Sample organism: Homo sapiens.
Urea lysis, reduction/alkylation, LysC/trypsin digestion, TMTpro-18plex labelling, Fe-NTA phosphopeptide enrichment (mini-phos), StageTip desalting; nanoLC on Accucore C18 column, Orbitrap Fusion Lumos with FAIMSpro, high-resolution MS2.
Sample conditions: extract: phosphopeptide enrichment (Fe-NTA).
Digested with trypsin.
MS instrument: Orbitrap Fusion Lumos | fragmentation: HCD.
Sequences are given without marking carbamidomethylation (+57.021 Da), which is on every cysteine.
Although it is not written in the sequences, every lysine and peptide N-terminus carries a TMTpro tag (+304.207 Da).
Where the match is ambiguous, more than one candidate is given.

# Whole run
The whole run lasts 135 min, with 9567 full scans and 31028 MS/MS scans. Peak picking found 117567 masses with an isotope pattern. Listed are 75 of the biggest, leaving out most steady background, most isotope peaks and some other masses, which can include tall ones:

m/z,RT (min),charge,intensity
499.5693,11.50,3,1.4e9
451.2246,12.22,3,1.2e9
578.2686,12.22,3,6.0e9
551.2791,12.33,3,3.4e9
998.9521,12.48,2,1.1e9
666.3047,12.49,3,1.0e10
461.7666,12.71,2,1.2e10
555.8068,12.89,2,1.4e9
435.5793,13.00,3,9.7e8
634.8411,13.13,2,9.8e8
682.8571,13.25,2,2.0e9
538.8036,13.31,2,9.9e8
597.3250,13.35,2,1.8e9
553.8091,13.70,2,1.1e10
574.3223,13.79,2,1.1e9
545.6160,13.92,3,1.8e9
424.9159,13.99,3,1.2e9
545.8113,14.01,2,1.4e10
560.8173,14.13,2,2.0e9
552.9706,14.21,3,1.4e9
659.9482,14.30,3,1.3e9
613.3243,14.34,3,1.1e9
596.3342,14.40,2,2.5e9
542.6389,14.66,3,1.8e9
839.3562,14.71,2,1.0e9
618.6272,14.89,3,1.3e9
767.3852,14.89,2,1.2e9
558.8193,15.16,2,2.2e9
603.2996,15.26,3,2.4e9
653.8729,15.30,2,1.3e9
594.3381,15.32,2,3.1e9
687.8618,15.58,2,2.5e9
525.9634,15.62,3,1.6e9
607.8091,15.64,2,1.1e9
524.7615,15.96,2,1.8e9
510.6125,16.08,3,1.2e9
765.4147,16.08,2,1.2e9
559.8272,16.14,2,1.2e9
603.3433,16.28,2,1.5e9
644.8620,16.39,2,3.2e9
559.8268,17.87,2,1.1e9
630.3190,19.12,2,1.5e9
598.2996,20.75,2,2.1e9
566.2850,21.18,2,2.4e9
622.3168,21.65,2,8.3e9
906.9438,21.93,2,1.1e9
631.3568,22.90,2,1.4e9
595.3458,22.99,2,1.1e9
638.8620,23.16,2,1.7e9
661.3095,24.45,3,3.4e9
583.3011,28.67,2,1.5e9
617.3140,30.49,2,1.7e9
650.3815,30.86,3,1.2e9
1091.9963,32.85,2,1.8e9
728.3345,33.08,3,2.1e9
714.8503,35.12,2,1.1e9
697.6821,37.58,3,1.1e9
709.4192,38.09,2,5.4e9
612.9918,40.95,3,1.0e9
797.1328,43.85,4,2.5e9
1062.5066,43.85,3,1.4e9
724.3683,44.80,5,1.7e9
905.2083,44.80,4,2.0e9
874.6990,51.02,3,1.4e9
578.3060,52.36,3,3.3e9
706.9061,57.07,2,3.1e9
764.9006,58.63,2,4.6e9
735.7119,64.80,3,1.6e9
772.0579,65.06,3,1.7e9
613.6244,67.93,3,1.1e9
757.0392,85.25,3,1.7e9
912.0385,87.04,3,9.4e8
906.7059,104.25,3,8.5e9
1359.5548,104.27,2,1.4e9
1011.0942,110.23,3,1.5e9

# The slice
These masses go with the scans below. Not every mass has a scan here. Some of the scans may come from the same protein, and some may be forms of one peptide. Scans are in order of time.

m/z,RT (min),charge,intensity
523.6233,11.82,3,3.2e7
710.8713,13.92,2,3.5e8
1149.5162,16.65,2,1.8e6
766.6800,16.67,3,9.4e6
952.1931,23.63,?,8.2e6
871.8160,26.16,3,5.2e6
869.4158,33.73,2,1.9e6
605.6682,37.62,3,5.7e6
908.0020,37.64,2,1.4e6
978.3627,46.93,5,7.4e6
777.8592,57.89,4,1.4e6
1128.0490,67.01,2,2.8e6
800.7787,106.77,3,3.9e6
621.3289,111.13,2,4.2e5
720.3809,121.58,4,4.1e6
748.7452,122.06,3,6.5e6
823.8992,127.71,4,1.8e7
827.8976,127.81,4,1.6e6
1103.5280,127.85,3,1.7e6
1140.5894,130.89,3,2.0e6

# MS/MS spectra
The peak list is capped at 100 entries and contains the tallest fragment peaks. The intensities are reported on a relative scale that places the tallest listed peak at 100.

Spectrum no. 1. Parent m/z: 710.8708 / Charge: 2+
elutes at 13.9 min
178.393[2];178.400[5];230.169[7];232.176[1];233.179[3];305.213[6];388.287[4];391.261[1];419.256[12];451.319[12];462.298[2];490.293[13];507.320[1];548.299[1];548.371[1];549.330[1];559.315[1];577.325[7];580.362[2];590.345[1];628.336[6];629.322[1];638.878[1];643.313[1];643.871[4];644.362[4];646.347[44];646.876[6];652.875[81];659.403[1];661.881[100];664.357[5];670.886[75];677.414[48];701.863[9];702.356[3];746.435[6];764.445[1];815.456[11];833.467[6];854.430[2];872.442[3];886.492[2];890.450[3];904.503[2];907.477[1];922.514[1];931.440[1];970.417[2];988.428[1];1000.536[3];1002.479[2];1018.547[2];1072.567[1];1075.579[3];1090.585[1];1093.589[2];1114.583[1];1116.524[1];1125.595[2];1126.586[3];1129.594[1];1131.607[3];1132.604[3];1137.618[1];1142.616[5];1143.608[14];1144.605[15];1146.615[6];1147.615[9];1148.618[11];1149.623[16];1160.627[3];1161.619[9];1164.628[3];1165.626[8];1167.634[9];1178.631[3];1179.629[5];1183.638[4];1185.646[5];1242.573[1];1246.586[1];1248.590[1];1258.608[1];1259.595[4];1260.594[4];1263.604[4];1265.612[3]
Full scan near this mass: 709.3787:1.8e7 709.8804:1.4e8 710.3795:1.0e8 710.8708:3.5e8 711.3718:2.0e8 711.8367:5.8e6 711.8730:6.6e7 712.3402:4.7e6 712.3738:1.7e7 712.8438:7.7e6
Likeliest peptide: NASS(ph)PEK 0.98
From: Targeting protein for Xklp2 (TPX2, Q9ULW0)
Matched peaks: tag ion 305.213; a1 391.261; b1 419.256; y1 451.319; a2 462.298; b2 490.293; a3 549.330; b3-H2O 559.315; b3 577.325; y2 580.362; b4-H3PO4 646.347; y3-H2O 659.403; prec-H3PO4++ 661.881; y3 677.414; prec-H2O++ 701.863; prec-NH3++ 702.356; y4-H3PO4 746.435; y5-H3PO4 833.467; b6-H3PO4 872.442; y6-H3PO4 904.503; y5 931.440; b6 970.417; y6 1002.479

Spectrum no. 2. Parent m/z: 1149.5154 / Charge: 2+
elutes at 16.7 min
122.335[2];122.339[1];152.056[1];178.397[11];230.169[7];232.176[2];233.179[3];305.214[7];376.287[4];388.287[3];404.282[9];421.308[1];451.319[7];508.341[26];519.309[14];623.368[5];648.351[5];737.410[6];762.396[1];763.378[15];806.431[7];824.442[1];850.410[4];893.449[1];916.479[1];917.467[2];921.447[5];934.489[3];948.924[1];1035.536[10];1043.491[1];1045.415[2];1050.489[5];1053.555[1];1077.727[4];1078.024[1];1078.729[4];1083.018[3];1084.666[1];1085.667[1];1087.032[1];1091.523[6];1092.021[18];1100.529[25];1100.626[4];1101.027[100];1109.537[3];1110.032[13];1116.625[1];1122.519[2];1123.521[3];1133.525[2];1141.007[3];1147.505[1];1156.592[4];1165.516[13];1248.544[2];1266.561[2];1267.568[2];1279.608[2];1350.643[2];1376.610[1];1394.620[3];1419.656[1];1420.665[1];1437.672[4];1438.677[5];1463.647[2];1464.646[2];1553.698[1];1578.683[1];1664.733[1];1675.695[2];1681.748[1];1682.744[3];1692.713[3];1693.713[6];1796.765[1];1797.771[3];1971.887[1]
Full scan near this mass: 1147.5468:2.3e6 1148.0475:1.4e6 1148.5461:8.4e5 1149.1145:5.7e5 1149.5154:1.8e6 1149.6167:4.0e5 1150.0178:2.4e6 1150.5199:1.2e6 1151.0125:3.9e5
Likeliest peptide: VDEDSAEDTQS(ph)NDGK 0.99
From: STE20-like serine/threonine-protein kinase (SLK, Q9H2G2)
Matched peaks: tag ion 305.214; a1 376.287; b1 404.282; y1 451.319; y2 508.341; b2 519.309; y3 623.368; b3 648.351; y4 737.410; b4 763.378; y5-H3PO4 806.431; b5 850.410; a6 893.449; b6 921.447; y6-H3PO4 934.489; y7-H3PO4 1035.536; b7 1050.489; prec-H3PO4++ 1100.529; prec-NH3++ 1141.007; b8-H2O 1147.505; b8 1165.516; y8 1248.544; b9 1266.561; b9 13C 1267.568; y9-H3PO4 1279.608; y10-H3PO4 1350.643; b10-H2O 1376.610; b10 1394.620; y11-H3PO4 1437.672; y11-H3PO4 13C 1438.677; b11-H3PO4 1463.647; b11-H3PO4 13C 1464.646; y13-H3PO4 1681.748; b13-H3PO4 1692.713; y14-H3PO4 1796.765

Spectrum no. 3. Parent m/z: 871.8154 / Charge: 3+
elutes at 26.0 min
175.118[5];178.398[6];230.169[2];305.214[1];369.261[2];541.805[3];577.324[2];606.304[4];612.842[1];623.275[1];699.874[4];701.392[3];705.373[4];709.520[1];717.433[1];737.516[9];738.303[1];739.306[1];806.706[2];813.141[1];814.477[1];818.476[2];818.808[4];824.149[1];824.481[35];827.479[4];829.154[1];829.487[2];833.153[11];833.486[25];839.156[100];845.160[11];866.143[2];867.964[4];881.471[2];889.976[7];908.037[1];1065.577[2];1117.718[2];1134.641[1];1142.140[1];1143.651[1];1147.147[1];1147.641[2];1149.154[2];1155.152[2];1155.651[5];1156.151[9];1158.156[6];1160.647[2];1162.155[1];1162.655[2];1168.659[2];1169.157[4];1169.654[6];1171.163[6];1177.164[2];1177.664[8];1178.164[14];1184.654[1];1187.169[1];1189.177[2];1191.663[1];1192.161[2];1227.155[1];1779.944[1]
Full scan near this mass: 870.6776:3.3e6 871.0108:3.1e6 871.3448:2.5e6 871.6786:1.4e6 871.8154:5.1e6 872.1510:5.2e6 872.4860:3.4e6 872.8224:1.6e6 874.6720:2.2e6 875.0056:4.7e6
Likeliest peptide: KPLTS(ph)SSAAPQRPISTQR 0.60; or KPLT(ph)SSSAAPQRPISTQR 0.20; or KPLTSSS(ph)AAPQRPISTQR 0.05
The peaks do not settle the modification site.
From: Microtubule-associated protein RP/EB family member 1 (MAPRE1, Q15691)
Matched peaks for the first candidate: y1 175.118; tag ion 305.214; b1++ 369.261; y9++ 541.805; y10++ 577.324; y11++ 612.842; y13++ 699.874; y6 701.392; a1 709.520; b9-H3PO4++ 717.433; b1 737.516; prec-H3PO4+++ 839.156; prec-NH3+++ 866.143; y17-H3PO4++ 889.976; b12-H3PO4++ 908.037; y9-NH3 1065.577; b5-H3PO4 1117.718

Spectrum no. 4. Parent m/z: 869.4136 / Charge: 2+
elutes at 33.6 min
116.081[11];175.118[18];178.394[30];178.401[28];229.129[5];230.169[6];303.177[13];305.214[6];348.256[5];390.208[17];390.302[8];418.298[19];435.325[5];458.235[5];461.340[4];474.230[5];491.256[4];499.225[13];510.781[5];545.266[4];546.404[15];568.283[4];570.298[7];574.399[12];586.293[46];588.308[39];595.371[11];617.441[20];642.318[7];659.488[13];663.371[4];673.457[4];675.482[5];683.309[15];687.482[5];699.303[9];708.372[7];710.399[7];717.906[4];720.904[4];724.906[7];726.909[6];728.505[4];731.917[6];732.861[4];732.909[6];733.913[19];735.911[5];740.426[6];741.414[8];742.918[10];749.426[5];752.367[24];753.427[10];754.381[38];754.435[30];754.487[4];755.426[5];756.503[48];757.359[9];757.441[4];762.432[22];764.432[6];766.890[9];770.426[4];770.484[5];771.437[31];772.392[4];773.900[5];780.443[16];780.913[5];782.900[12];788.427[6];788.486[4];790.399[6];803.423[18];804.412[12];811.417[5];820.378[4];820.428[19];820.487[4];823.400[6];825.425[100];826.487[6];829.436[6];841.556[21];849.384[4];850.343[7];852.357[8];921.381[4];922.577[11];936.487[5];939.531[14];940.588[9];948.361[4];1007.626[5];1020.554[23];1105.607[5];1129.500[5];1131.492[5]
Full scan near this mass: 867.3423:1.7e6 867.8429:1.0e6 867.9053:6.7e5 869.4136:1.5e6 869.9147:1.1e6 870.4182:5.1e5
Likeliest peptide: no confident match

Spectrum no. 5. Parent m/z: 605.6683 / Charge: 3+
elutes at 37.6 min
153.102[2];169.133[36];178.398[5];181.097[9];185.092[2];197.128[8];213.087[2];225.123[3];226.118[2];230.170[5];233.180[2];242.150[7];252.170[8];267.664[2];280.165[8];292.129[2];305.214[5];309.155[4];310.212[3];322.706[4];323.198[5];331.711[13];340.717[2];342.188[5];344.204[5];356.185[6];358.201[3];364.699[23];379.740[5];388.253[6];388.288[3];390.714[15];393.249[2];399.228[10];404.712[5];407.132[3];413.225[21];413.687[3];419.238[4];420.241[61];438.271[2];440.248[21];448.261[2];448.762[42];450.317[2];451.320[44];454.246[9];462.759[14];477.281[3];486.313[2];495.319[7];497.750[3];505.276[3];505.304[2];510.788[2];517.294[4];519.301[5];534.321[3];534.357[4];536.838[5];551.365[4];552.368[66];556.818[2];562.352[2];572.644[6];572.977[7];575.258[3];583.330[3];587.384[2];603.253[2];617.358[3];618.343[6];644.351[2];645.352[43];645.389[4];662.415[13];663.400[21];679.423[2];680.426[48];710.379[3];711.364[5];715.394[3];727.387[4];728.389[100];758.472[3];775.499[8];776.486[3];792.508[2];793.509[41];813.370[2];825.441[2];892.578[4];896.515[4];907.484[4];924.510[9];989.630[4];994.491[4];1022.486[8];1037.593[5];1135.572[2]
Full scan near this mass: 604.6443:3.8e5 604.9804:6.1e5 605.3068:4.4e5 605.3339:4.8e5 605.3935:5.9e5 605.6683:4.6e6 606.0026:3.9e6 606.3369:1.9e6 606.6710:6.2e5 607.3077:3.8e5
Likeliest peptide: DPQT(ph)PVLQTK 0.99
From: Targeting protein for Xklp2 (TPX2, Q9ULW0)
Matched peaks: int PV-CO 169.133; int PV 197.128; int PQ 226.118; int LQ 242.150; tag ion 305.214; int PVL 310.212; y3-H2O++ 331.711; y3++ 340.717; y4-H2O++ 388.253; int PQT(ph) 407.132; b1 420.241; int PVLQ 438.271; y1 451.320; y6-H2O++ 486.313; y6++ 495.319; b2 517.294; y2-H2O 534.357; y7-H3PO4++ 536.838; y2 552.368; int PQT(ph)PV 603.253; a3 617.358; b3 645.352; y3-H2O 662.415; y3-NH3 663.400; y3 680.426; b4-H3PO4 728.389; y4-H2O 775.499; y4-NH3 776.486; y4 793.509; b5-H3PO4 825.441; y5 892.578; b6-H3PO4 924.510; y6 989.630; a6 994.491; b6 1022.486; b7-H3PO4 1037.593; b7 1135.572

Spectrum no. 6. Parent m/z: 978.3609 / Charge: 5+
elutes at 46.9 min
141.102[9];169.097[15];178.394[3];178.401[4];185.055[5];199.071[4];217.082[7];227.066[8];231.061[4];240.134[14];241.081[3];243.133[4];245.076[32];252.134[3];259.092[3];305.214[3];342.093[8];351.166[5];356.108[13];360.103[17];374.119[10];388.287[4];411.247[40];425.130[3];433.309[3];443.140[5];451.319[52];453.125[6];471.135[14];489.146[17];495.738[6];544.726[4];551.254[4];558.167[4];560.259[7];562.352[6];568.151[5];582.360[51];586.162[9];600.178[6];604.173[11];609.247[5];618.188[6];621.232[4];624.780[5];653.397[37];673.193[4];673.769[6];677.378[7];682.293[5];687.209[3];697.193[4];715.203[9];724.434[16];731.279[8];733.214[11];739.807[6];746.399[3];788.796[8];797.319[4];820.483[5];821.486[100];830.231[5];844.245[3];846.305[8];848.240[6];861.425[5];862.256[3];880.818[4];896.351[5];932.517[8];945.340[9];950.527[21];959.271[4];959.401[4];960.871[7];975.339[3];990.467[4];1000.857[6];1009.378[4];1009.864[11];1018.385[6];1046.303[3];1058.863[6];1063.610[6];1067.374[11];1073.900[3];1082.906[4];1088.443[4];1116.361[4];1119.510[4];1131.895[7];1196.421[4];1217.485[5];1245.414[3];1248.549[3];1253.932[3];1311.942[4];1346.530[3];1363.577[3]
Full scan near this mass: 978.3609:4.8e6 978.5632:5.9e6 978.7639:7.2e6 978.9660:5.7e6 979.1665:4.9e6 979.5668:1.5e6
Likeliest peptide: no peptide assigned

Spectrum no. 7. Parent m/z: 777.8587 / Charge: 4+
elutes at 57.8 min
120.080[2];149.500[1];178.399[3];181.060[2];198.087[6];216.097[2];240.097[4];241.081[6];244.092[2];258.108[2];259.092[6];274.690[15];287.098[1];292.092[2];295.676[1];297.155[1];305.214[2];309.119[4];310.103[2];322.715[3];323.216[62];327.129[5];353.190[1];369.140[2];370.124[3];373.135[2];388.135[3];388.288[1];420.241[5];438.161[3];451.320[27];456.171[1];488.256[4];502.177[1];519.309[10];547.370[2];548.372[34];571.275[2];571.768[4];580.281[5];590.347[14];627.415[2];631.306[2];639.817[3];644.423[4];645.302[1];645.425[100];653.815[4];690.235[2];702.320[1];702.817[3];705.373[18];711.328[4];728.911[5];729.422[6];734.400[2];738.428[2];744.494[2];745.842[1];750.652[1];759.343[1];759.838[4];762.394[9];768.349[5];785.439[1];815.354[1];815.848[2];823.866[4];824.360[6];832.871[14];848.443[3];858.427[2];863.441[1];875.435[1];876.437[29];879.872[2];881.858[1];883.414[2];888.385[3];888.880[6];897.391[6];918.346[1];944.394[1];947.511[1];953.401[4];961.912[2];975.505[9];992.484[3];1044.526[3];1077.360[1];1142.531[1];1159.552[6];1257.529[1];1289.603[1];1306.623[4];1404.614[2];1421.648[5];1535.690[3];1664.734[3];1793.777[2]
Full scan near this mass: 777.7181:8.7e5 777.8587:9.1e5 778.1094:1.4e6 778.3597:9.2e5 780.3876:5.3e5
Likeliest peptide: DVADGNVS(ph)DFDNEEEEQSVPPK 0.99
From: TELO2-interacting protein 1 homolog (TTI1, O43156)
Matched peaks: immonium F 120.080; int QS-H2O 198.087; int QS 216.097; int EQ-H2O 240.097; int EE-H2O 241.081; int NE 244.092; int EQ 258.108; int EE 259.092; y2++ 274.690; int DGN 287.098; tag ion 305.214; y3++ 323.216; int EEE-H2O 370.124; int NEE 373.135; int EEE 388.135; b1 420.241; y1 451.320; int NEEE 502.177; b2 519.309; y2 548.372; b3 590.347; y3-H2O 627.415; y3 645.425; b4 705.373; a5 734.400; y4 744.494; b5 762.394; a6 848.443; b6-H2O 858.427; b6 876.437; a7 947.511; b7 975.505; b8-H3PO4 1044.526; b9-H3PO4 1159.552; b9 1257.529; b10-H3PO4 1306.623; b11-H3PO4 1421.648; b12-H3PO4 1535.690; b13-H3PO4 1664.734; b14-H3PO4 1793.777

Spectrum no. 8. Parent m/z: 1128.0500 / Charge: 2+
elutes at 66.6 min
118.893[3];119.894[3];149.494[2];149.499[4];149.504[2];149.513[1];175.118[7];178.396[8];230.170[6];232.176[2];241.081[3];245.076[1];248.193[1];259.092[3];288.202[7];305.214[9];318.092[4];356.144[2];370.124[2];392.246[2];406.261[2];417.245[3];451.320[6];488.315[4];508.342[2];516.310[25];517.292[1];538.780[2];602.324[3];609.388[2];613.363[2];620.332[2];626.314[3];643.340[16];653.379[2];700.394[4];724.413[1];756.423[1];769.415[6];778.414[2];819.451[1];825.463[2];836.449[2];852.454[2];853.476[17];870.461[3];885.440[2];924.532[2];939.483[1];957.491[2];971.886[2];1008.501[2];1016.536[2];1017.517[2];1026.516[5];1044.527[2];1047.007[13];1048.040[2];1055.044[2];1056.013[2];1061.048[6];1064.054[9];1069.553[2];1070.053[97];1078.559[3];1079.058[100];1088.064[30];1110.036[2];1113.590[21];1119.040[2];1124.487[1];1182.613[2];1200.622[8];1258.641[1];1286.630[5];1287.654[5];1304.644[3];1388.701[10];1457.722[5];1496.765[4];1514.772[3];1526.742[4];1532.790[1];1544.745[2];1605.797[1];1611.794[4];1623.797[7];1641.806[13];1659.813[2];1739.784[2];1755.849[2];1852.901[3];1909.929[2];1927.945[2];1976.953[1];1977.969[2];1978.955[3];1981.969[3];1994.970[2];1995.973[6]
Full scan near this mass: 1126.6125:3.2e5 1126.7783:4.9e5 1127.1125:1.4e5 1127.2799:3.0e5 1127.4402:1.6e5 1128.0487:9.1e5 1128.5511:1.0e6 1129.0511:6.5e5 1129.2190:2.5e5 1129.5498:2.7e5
Likeliest peptide: PNPSS(ph)TSSPYPLPEEIR 0.98
From: Src kinase-associated phosphoprotein 2 (SKAP2, O75563)
Matched peaks: y1 175.118; int EE-H2O 241.081; int EE 259.092; y2 288.202; tag ion 305.214; int PEE 356.144; y3 417.245; a2 488.315; b2 516.310; b3 613.363; y5-NH3 626.314; y5 643.340; b4 700.394; y6 756.423; b5-H3PO4 769.415; y7-NH3 836.449; y7 853.476; b6-H3PO4 870.461; b7-H3PO4 957.491; y8 1016.536; b8-H3PO4 1044.527; prec-H3PO4++ 1079.058; y9 1113.590; prec-H2O++ 1119.040; b8-H2O 1124.487; y10-H2O 1182.613; y10 1200.622; y11 1287.654; b10-H3PO4 1304.644; y12 1388.701; y13-H3PO4 1457.722; b12-H3PO4 1514.772; y14-H3PO4 1544.745; y15-H3PO4 1641.806; y15 1739.784; y16-H3PO4 1755.849

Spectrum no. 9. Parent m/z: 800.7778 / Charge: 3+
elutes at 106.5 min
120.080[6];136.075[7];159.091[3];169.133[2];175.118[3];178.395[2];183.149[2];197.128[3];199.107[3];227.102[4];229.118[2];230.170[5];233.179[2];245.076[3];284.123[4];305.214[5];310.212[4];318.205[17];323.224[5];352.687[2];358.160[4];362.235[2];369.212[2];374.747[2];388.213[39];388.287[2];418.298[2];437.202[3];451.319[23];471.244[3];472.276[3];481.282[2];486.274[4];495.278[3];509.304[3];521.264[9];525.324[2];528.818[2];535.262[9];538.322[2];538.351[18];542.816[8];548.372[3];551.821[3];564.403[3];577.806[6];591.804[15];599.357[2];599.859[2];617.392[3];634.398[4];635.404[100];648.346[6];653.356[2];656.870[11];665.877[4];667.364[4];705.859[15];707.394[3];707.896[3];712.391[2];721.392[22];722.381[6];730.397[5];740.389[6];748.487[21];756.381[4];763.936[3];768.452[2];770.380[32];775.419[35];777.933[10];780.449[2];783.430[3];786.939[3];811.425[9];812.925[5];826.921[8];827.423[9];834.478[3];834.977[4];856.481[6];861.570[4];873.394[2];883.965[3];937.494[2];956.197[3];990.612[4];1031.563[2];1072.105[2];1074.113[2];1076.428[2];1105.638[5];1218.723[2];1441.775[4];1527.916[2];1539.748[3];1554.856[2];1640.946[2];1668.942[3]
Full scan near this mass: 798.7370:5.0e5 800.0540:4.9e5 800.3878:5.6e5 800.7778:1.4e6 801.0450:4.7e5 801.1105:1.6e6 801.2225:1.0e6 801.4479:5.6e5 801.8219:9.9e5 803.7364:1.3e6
Likeliest peptide: RCAT(ph)PVIIDEILPSK 0.99
From: Targeting protein for Xklp2 (TPX2, Q9ULW0)
Matched peaks: int PV-CO 169.133; int PV 197.128; int ID 229.118; int DE 245.076; tag ion 305.214; int PVI 310.212; y3++ 318.205; int IDE 358.160; y4++ 374.747; b4-H3PO4++ 388.213; b4++ 437.202; y1 451.319; int IIDE 471.244; b6-H3PO4++ 486.274; b6++ 535.262; int PVIID 538.322; y2 538.351; b7-H3PO4++ 542.816; b7++ 591.804; b8-H3PO4++ 599.357; b8-H3PO4++ 13C 599.859; y3-H2O 617.392; y3 635.404; b8++ 648.346; b9-H3PO4++ 656.870; int PVIIDE 667.364; b9++ 705.859; b10-H3PO4++ 721.392; y4 748.487; b10++ 770.380; b4-H3PO4 775.419; b11-H3PO4++ 777.933; b11++ 826.921; b11++ 13C 827.423; b12-H3PO4++ 834.478; b12-H3PO4++ 13C 834.977; y5 861.570; b4 873.394; y6 990.612; y7 1105.638; y8 1218.723; b10-H3PO4 1441.775; y11 1527.916; b10 1539.748; b11-H3PO4 1554.856

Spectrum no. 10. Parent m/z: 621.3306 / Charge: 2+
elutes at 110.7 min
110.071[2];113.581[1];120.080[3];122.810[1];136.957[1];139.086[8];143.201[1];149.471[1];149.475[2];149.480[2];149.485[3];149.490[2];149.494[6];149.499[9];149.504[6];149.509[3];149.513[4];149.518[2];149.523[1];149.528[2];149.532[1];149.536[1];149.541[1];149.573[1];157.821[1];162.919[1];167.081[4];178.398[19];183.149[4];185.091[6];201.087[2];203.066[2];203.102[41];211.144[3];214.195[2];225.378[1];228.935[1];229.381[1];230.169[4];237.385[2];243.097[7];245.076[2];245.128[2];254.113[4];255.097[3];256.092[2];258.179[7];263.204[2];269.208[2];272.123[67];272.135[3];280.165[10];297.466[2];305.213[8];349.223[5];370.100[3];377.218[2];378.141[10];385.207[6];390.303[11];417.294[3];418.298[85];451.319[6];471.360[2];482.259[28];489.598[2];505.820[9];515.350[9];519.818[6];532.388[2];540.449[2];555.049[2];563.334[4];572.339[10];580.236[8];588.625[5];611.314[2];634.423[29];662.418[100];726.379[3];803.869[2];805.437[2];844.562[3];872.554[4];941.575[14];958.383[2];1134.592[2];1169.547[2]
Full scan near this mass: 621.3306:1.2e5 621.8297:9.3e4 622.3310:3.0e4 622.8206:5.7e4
Likeliest peptide: LPFPLS(ph)PS 0.99
From: Centriolar and ciliogenesis-associated protein HYLS1 (HYLS1, Q96M11)
Matched peaks: immonium F 120.080; int PL-CO 183.149; y2-H2O 185.091; y2 203.102; int PL 211.144; int PF 245.128; y3-H3PO4 272.123; tag ion 305.213; y3 370.100; int PLS(ph) 378.141; y4-H3PO4 385.207; a1 390.303; b1 418.298; y5-H3PO4 482.259; b2 515.350; prec-H3PO4++ 572.339; y5 580.236; a3 634.423; b3 662.418; y7-H3PO4 726.379; a5 844.562; b5 872.554; b6-H3PO4 941.575

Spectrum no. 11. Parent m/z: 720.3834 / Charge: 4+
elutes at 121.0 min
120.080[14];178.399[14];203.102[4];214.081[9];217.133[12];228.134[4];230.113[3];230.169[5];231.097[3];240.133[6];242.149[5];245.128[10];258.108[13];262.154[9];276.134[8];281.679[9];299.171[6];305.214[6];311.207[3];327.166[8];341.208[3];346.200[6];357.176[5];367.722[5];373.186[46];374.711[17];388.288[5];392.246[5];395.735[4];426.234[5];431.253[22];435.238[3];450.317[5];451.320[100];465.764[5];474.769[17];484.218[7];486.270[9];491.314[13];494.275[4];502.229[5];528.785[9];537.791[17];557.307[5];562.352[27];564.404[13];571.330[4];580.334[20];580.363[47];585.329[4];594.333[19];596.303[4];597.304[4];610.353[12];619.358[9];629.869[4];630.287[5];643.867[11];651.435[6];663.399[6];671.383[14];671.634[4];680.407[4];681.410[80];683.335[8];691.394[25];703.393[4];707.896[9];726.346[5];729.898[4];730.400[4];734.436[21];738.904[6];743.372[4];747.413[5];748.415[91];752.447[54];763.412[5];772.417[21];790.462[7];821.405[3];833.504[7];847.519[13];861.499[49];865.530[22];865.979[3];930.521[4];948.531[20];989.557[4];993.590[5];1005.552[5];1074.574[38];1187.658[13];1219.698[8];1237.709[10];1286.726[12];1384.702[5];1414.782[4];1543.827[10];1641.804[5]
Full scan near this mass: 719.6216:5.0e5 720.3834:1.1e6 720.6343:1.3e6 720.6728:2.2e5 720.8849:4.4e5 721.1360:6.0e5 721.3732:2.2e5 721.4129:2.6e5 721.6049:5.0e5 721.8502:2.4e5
Likeliest peptide: SVAEGLSGS(ph)LVQEPFQLATEK 0.98
From: Targeting protein for Xklp2 (TPX2, Q9ULW0)
Matched peaks: immonium F 120.080; int TE-CO 203.102; int PF-CO 217.133; int VQ 228.134; int QE-CO 230.113; int TE 231.097; int QL 242.149; int PF 245.128; int QE 258.108; int FQ 276.134; y2-H2O++ 281.679; tag ion 305.214; y3++ 341.208; int VQE 357.176; y4-H2O++ 367.722; int PFQ 373.186; b1 392.246; y1 451.320; int PFQL 486.270; b2 491.314; int QEPF 502.229; int PFQLA 557.307; b3 562.352; y2 580.363; y8-H2O++ 610.353; y8++ 619.358; y3-H2O 663.399; y3 681.410; b4 691.394; b5-H2O 730.400; y4-H2O 734.436; y10-H2O++ 738.904; b5 748.415; y4 752.447; a6 833.504; y5-H2O 847.519; b6 861.499; y5 865.530; b7-H2O 930.521; b7 948.531; y6 993.590; b8 1005.552; b9-H3PO4 1074.574; b10-H3PO4 1187.658; y8-H2O 1219.698; y8 1237.709; b11-H3PO4 1286.726; b11 1384.702; b12-H3PO4 1414.782; b13-H3PO4 1543.827; b13 1641.804

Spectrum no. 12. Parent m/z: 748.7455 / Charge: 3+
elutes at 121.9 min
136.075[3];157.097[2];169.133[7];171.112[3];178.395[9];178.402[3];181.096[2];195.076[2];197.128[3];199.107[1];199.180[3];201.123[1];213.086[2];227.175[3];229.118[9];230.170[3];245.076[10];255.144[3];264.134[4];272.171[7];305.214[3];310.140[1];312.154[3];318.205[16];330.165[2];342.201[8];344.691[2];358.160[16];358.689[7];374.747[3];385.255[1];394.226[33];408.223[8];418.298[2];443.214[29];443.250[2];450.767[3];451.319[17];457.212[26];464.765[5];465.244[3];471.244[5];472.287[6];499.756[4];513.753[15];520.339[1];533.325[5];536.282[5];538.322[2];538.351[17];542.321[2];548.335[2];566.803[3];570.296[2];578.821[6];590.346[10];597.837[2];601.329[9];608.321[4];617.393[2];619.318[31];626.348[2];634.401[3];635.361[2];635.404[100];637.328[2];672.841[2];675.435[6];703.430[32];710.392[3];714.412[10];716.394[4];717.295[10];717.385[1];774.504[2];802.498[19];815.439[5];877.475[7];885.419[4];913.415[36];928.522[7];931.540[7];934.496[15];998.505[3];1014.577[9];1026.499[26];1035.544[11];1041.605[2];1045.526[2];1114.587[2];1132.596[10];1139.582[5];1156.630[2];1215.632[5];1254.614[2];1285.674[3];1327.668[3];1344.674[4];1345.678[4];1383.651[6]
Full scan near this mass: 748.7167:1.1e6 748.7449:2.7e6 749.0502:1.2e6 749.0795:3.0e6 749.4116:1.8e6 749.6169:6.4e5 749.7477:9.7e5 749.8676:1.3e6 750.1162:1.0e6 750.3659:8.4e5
Compared with scan 9, this peptide measures about 156.10 Da lighter. Shared peaks include scan 9's y1, y2, y3, y3++ and y4++. Moved by the same mass: that scan's b4 to 717.295 (b3 here), b10 to 1383.651 (b9 here).
Likeliest peptide: CAT(ph)PVIIDEILPSK 0.99
From: Targeting protein for Xklp2 (TPX2, Q9ULW0)
Matched peaks: tag ion 305.214; y3++ 318.205; int IID 342.201; int IDE 358.160; y4++ 374.747; y1 451.319; b1 465.244; int IIDE 471.244; y2-H2O 520.339; b2 536.282; int PVIID 538.322; y2 538.351; y3-H2O 617.393; b3-H3PO4 619.318; y3 635.404; b3 717.295; b5-H3PO4 815.439; a5 885.419; b5 913.415; b6-H3PO4 928.522; a6 998.505; b6 1026.499; b7-H3PO4 1041.605; b7 1139.582; b8-H3PO4 1156.630; b8 1254.614; b9-H3PO4 1285.674; b9 1383.651

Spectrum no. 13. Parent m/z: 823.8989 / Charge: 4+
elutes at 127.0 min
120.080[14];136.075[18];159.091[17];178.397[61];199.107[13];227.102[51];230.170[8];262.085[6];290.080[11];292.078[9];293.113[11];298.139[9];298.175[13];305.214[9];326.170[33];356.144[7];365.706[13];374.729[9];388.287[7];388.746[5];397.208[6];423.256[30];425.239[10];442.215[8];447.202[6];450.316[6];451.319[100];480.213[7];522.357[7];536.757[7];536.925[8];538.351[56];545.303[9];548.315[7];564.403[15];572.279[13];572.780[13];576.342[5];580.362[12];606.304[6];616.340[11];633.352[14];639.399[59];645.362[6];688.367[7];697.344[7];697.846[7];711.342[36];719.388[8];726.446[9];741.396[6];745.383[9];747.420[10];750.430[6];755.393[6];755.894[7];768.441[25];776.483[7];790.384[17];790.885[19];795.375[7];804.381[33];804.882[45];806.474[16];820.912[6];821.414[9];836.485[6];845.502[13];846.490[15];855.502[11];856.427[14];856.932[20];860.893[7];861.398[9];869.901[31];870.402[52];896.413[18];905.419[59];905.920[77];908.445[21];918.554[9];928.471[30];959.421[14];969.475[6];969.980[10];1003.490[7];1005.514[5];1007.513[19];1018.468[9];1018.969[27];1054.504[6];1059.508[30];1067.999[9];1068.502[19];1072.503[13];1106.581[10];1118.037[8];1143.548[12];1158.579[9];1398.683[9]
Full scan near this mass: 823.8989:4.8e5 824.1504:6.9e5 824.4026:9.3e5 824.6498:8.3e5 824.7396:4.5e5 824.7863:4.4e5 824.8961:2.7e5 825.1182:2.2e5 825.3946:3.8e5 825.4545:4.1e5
Likeliest peptide: RDSFIGT(ph)PYWMAPEVVMCETSK 0.80; or RDS(ph)FIGTPYWMAPEVVMCETSK 0.20
The peaks do not settle the modification site.
From: STE20-like serine/threonine-protein kinase (SLK, Q9H2G2)
Matched peaks for the first candidate: immonium F 120.080; immonium Y 136.075; immonium W 159.091; int PE-CO 199.107; int PE 227.102; int CE-CO 262.085; int CE 290.080; int MC 292.078; int APE 298.139; tag ion 305.214; int PEV 326.170; b4-NH3++ 397.208; int PEVV 425.239; int PYW 447.202; y1 451.319; y2 538.351; b7-H2O++ 572.279; b7-H2O++ 13C 572.780; b2 576.342; y3 639.399; b3-H2O 645.362; b9++ 711.342; y4-H2O 750.430; b10-H3PO4++ 755.393; b10-H3PO4++ 13C 755.894; y4 768.441; b10-H2O++ 795.375; b10++ 804.381; b10++ 13C 804.882; b11-H3PO4++ 820.912; b11-H3PO4++ 13C 821.414; b12-H3PO4++ 856.427; b12-H3PO4++ 13C 856.932; b11-H2O++ 860.893; b11-H2O++ 13C 861.398; b11++ 869.901; b11++ 13C 870.402; b12-H2O++ 896.413; b12++ 905.419; b12++ 13C 905.920; y5 928.471; b14-H3PO4++ 969.475; b14-H3PO4++ 13C 969.980; b14++ 1018.468; y6 1059.508; b15++ 1067.999; b15++ 13C 1068.502; b7-H2O 1143.548; y7 1158.579

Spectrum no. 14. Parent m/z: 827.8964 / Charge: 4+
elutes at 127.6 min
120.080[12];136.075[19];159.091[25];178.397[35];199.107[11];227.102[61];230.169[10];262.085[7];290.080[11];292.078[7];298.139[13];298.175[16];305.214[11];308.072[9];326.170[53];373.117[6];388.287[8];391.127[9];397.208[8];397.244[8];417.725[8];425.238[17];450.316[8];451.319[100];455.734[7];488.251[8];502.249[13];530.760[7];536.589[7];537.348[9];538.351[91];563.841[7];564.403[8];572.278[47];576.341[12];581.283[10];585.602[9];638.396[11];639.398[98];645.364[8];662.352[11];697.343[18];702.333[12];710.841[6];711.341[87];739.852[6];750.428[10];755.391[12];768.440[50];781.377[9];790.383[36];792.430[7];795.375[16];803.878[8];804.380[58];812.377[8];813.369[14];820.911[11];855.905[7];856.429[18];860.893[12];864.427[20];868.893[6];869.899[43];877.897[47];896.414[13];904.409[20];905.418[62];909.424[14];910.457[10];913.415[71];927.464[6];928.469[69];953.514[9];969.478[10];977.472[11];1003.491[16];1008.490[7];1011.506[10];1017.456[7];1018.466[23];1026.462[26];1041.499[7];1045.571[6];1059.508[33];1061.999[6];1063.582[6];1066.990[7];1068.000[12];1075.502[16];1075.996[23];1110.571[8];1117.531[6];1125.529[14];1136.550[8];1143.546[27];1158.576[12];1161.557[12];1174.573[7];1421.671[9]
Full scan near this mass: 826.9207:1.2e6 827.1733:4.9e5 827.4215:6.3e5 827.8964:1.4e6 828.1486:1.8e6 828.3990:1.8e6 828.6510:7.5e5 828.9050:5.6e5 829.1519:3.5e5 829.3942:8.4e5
Likeliest peptide: RDS(ph)FIGTPYWM(ox)APEVVMCETSK 0.85; or RDS(ph)FIGTPYWMAPEVVM(ox)CETSK 0.15
The peaks do not settle the modification site.
From: STE20-like serine/threonine-protein kinase (SLK, Q9H2G2)
Matched peaks for the first candidate: immonium F 120.080; immonium Y 136.075; immonium W 159.091; int TP 199.107; int PE 227.102; int CE-CO 262.085; int CE 290.080; int MC 292.078; int APE 298.139; tag ion 305.214; int PEV 326.170; int CET-H2O 373.117; int CET 391.127; int APEV 397.208; int PEVV 425.238; y1 451.319; y5-H2O++ 455.734; b5++ 502.249; b6++ 530.760; y2 538.351; b7-H2O++ 572.278; b2 576.341; b7++ 581.283; y3 639.398; b3-H3PO4 645.364; b9-H3PO4++ 662.352; b9-H2O++ 702.333; b9++ 711.341; y4-H2O 750.428; b10-H3PO4++ 755.391; y4 768.440; b4-H3PO4 792.430; b10-H2O++ 795.375; b10++ 804.380; b12-H3PO4++ 864.427; b11-H2O++ 868.893; b11++ 877.897; b12-H2O++ 904.409; y5-H2O 910.457; b12++ 913.415; y5 928.469; b14-H3PO4++ 977.472; b5 1003.491; b14-H2O++ 1017.456; b14++ 1026.462; y6-H2O 1041.499; y6 1059.508; b7-H3PO4 1063.582; b15-H2O++ 1066.990; b15++ 1075.996; b16++ 1125.529; b7-H2O 1143.546; y7 1158.576; b7 1161.557; b9 1421.671

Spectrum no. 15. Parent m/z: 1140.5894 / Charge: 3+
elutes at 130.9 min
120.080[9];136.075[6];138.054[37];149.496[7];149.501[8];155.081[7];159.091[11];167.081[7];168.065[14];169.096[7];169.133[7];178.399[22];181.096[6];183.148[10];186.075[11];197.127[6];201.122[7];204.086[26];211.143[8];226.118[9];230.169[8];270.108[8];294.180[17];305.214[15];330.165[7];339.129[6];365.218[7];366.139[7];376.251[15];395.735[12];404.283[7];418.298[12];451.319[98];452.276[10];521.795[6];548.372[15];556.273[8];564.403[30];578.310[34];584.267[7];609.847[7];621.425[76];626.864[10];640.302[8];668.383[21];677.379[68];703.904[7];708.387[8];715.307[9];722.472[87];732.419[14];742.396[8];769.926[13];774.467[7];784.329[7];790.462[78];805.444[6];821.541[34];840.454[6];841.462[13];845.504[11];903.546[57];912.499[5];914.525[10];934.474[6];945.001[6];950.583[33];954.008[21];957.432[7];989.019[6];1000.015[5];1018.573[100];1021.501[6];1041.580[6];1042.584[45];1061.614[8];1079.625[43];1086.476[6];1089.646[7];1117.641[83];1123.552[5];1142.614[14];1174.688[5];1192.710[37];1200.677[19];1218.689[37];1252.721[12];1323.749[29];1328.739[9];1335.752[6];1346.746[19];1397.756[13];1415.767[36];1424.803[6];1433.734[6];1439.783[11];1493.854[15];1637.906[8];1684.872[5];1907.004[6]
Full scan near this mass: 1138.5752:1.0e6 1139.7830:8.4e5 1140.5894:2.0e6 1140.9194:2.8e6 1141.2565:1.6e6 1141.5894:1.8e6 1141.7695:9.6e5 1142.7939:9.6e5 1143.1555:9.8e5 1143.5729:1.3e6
Likeliest peptide: ASDVLLDVTQS(ph)PGDGSGLMLEEVTGLK 0.99
From: ATPase family gene 2 protein homolog A (AFG2A, Q8NB90)
Matched peaks: int PG 155.081; int VT 201.122; int PGD 270.108; tag ion 305.214; int EVT 330.165; b1 376.251; y1 451.319; y2 564.403; b3 578.310; y3 621.425; b4 677.379; y4 722.472; b5 790.462; y5 821.541; b6 903.546; y16-H2O++ 945.001; y6 950.583; y16++ 954.008; b7 1018.573; y7-H2O 1061.614; y7 1079.625; a8 1089.646; b8 1117.641; y8-H2O 1174.688; y8 1192.710; b9-H2O 1200.677; b9 1218.689; y9 1323.749; b10-H2O 1328.739; b10 1346.746; b11-H3PO4 1415.767; y11 1493.854; y13 1637.906; b14-H3PO4 1684.872; y16 1907.004

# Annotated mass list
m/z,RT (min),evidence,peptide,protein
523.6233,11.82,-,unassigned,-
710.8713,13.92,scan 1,NASS(ph)PEK,TPX2
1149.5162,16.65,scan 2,VDEDSAEDTQS(ph)NDGK,SLK
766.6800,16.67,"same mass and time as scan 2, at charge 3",VDEDSAEDTQS(ph)NDGK,SLK
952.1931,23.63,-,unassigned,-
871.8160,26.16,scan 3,KPLTS(ph)SSAAPQRPISTQR (site uncertain),MAPRE1
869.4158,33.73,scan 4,unassigned,-
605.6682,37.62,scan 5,DPQT(ph)PVLQTK,TPX2
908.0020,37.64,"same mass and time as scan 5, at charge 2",DPQT(ph)PVLQTK,TPX2
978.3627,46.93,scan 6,unassigned,-
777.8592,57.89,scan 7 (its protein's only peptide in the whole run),DVADGNVS(ph)DFDNEEEEQSVPPK,TTI1 (rests on one peptide)
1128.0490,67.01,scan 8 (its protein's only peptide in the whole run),PNPSS(ph)TSSPYPLPEEIR,SKAP2 (rests on one peptide)
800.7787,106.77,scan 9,RCAT(ph)PVIIDEILPSK,TPX2
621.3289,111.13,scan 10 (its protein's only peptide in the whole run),LPFPLS(ph)PS,HYLS1 (rests on one peptide)
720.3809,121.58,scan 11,SVAEGLSGS(ph)LVQEPFQLATEK,TPX2
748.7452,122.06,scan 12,CAT(ph)PVIIDEILPSK,TPX2
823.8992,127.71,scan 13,RDSFIGT(ph)PYWMAPEVVMCETSK (site uncertain),SLK
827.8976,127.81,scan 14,RDS(ph)FIGTPYWM(ox)APEVVMCETSK (site uncertain),SLK
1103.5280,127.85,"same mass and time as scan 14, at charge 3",RDS(ph)FIGTPYWM(ox)APEVVMCETSK (site uncertain),SLK
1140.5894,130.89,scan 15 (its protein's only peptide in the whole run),ASDVLLDVTQS(ph)PGDGSGLMLEEVTGLK,AFG2A (rests on one peptide)

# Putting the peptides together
- Scans 1, 5, 9, 11 and 12: 5 peptides of Targeting protein for Xklp2 (TPX2, Q9ULW0). These scans cover residues 144-158, 183-189, 366-375 and 646-666 of its 747 residues.
- Scans 2, 13 and 14: 2 peptides of STE20-like serine/threonine-protein kinase (SLK, Q9H2G2). These scans cover residues 187-208 and 561-575 of its 1235 residues.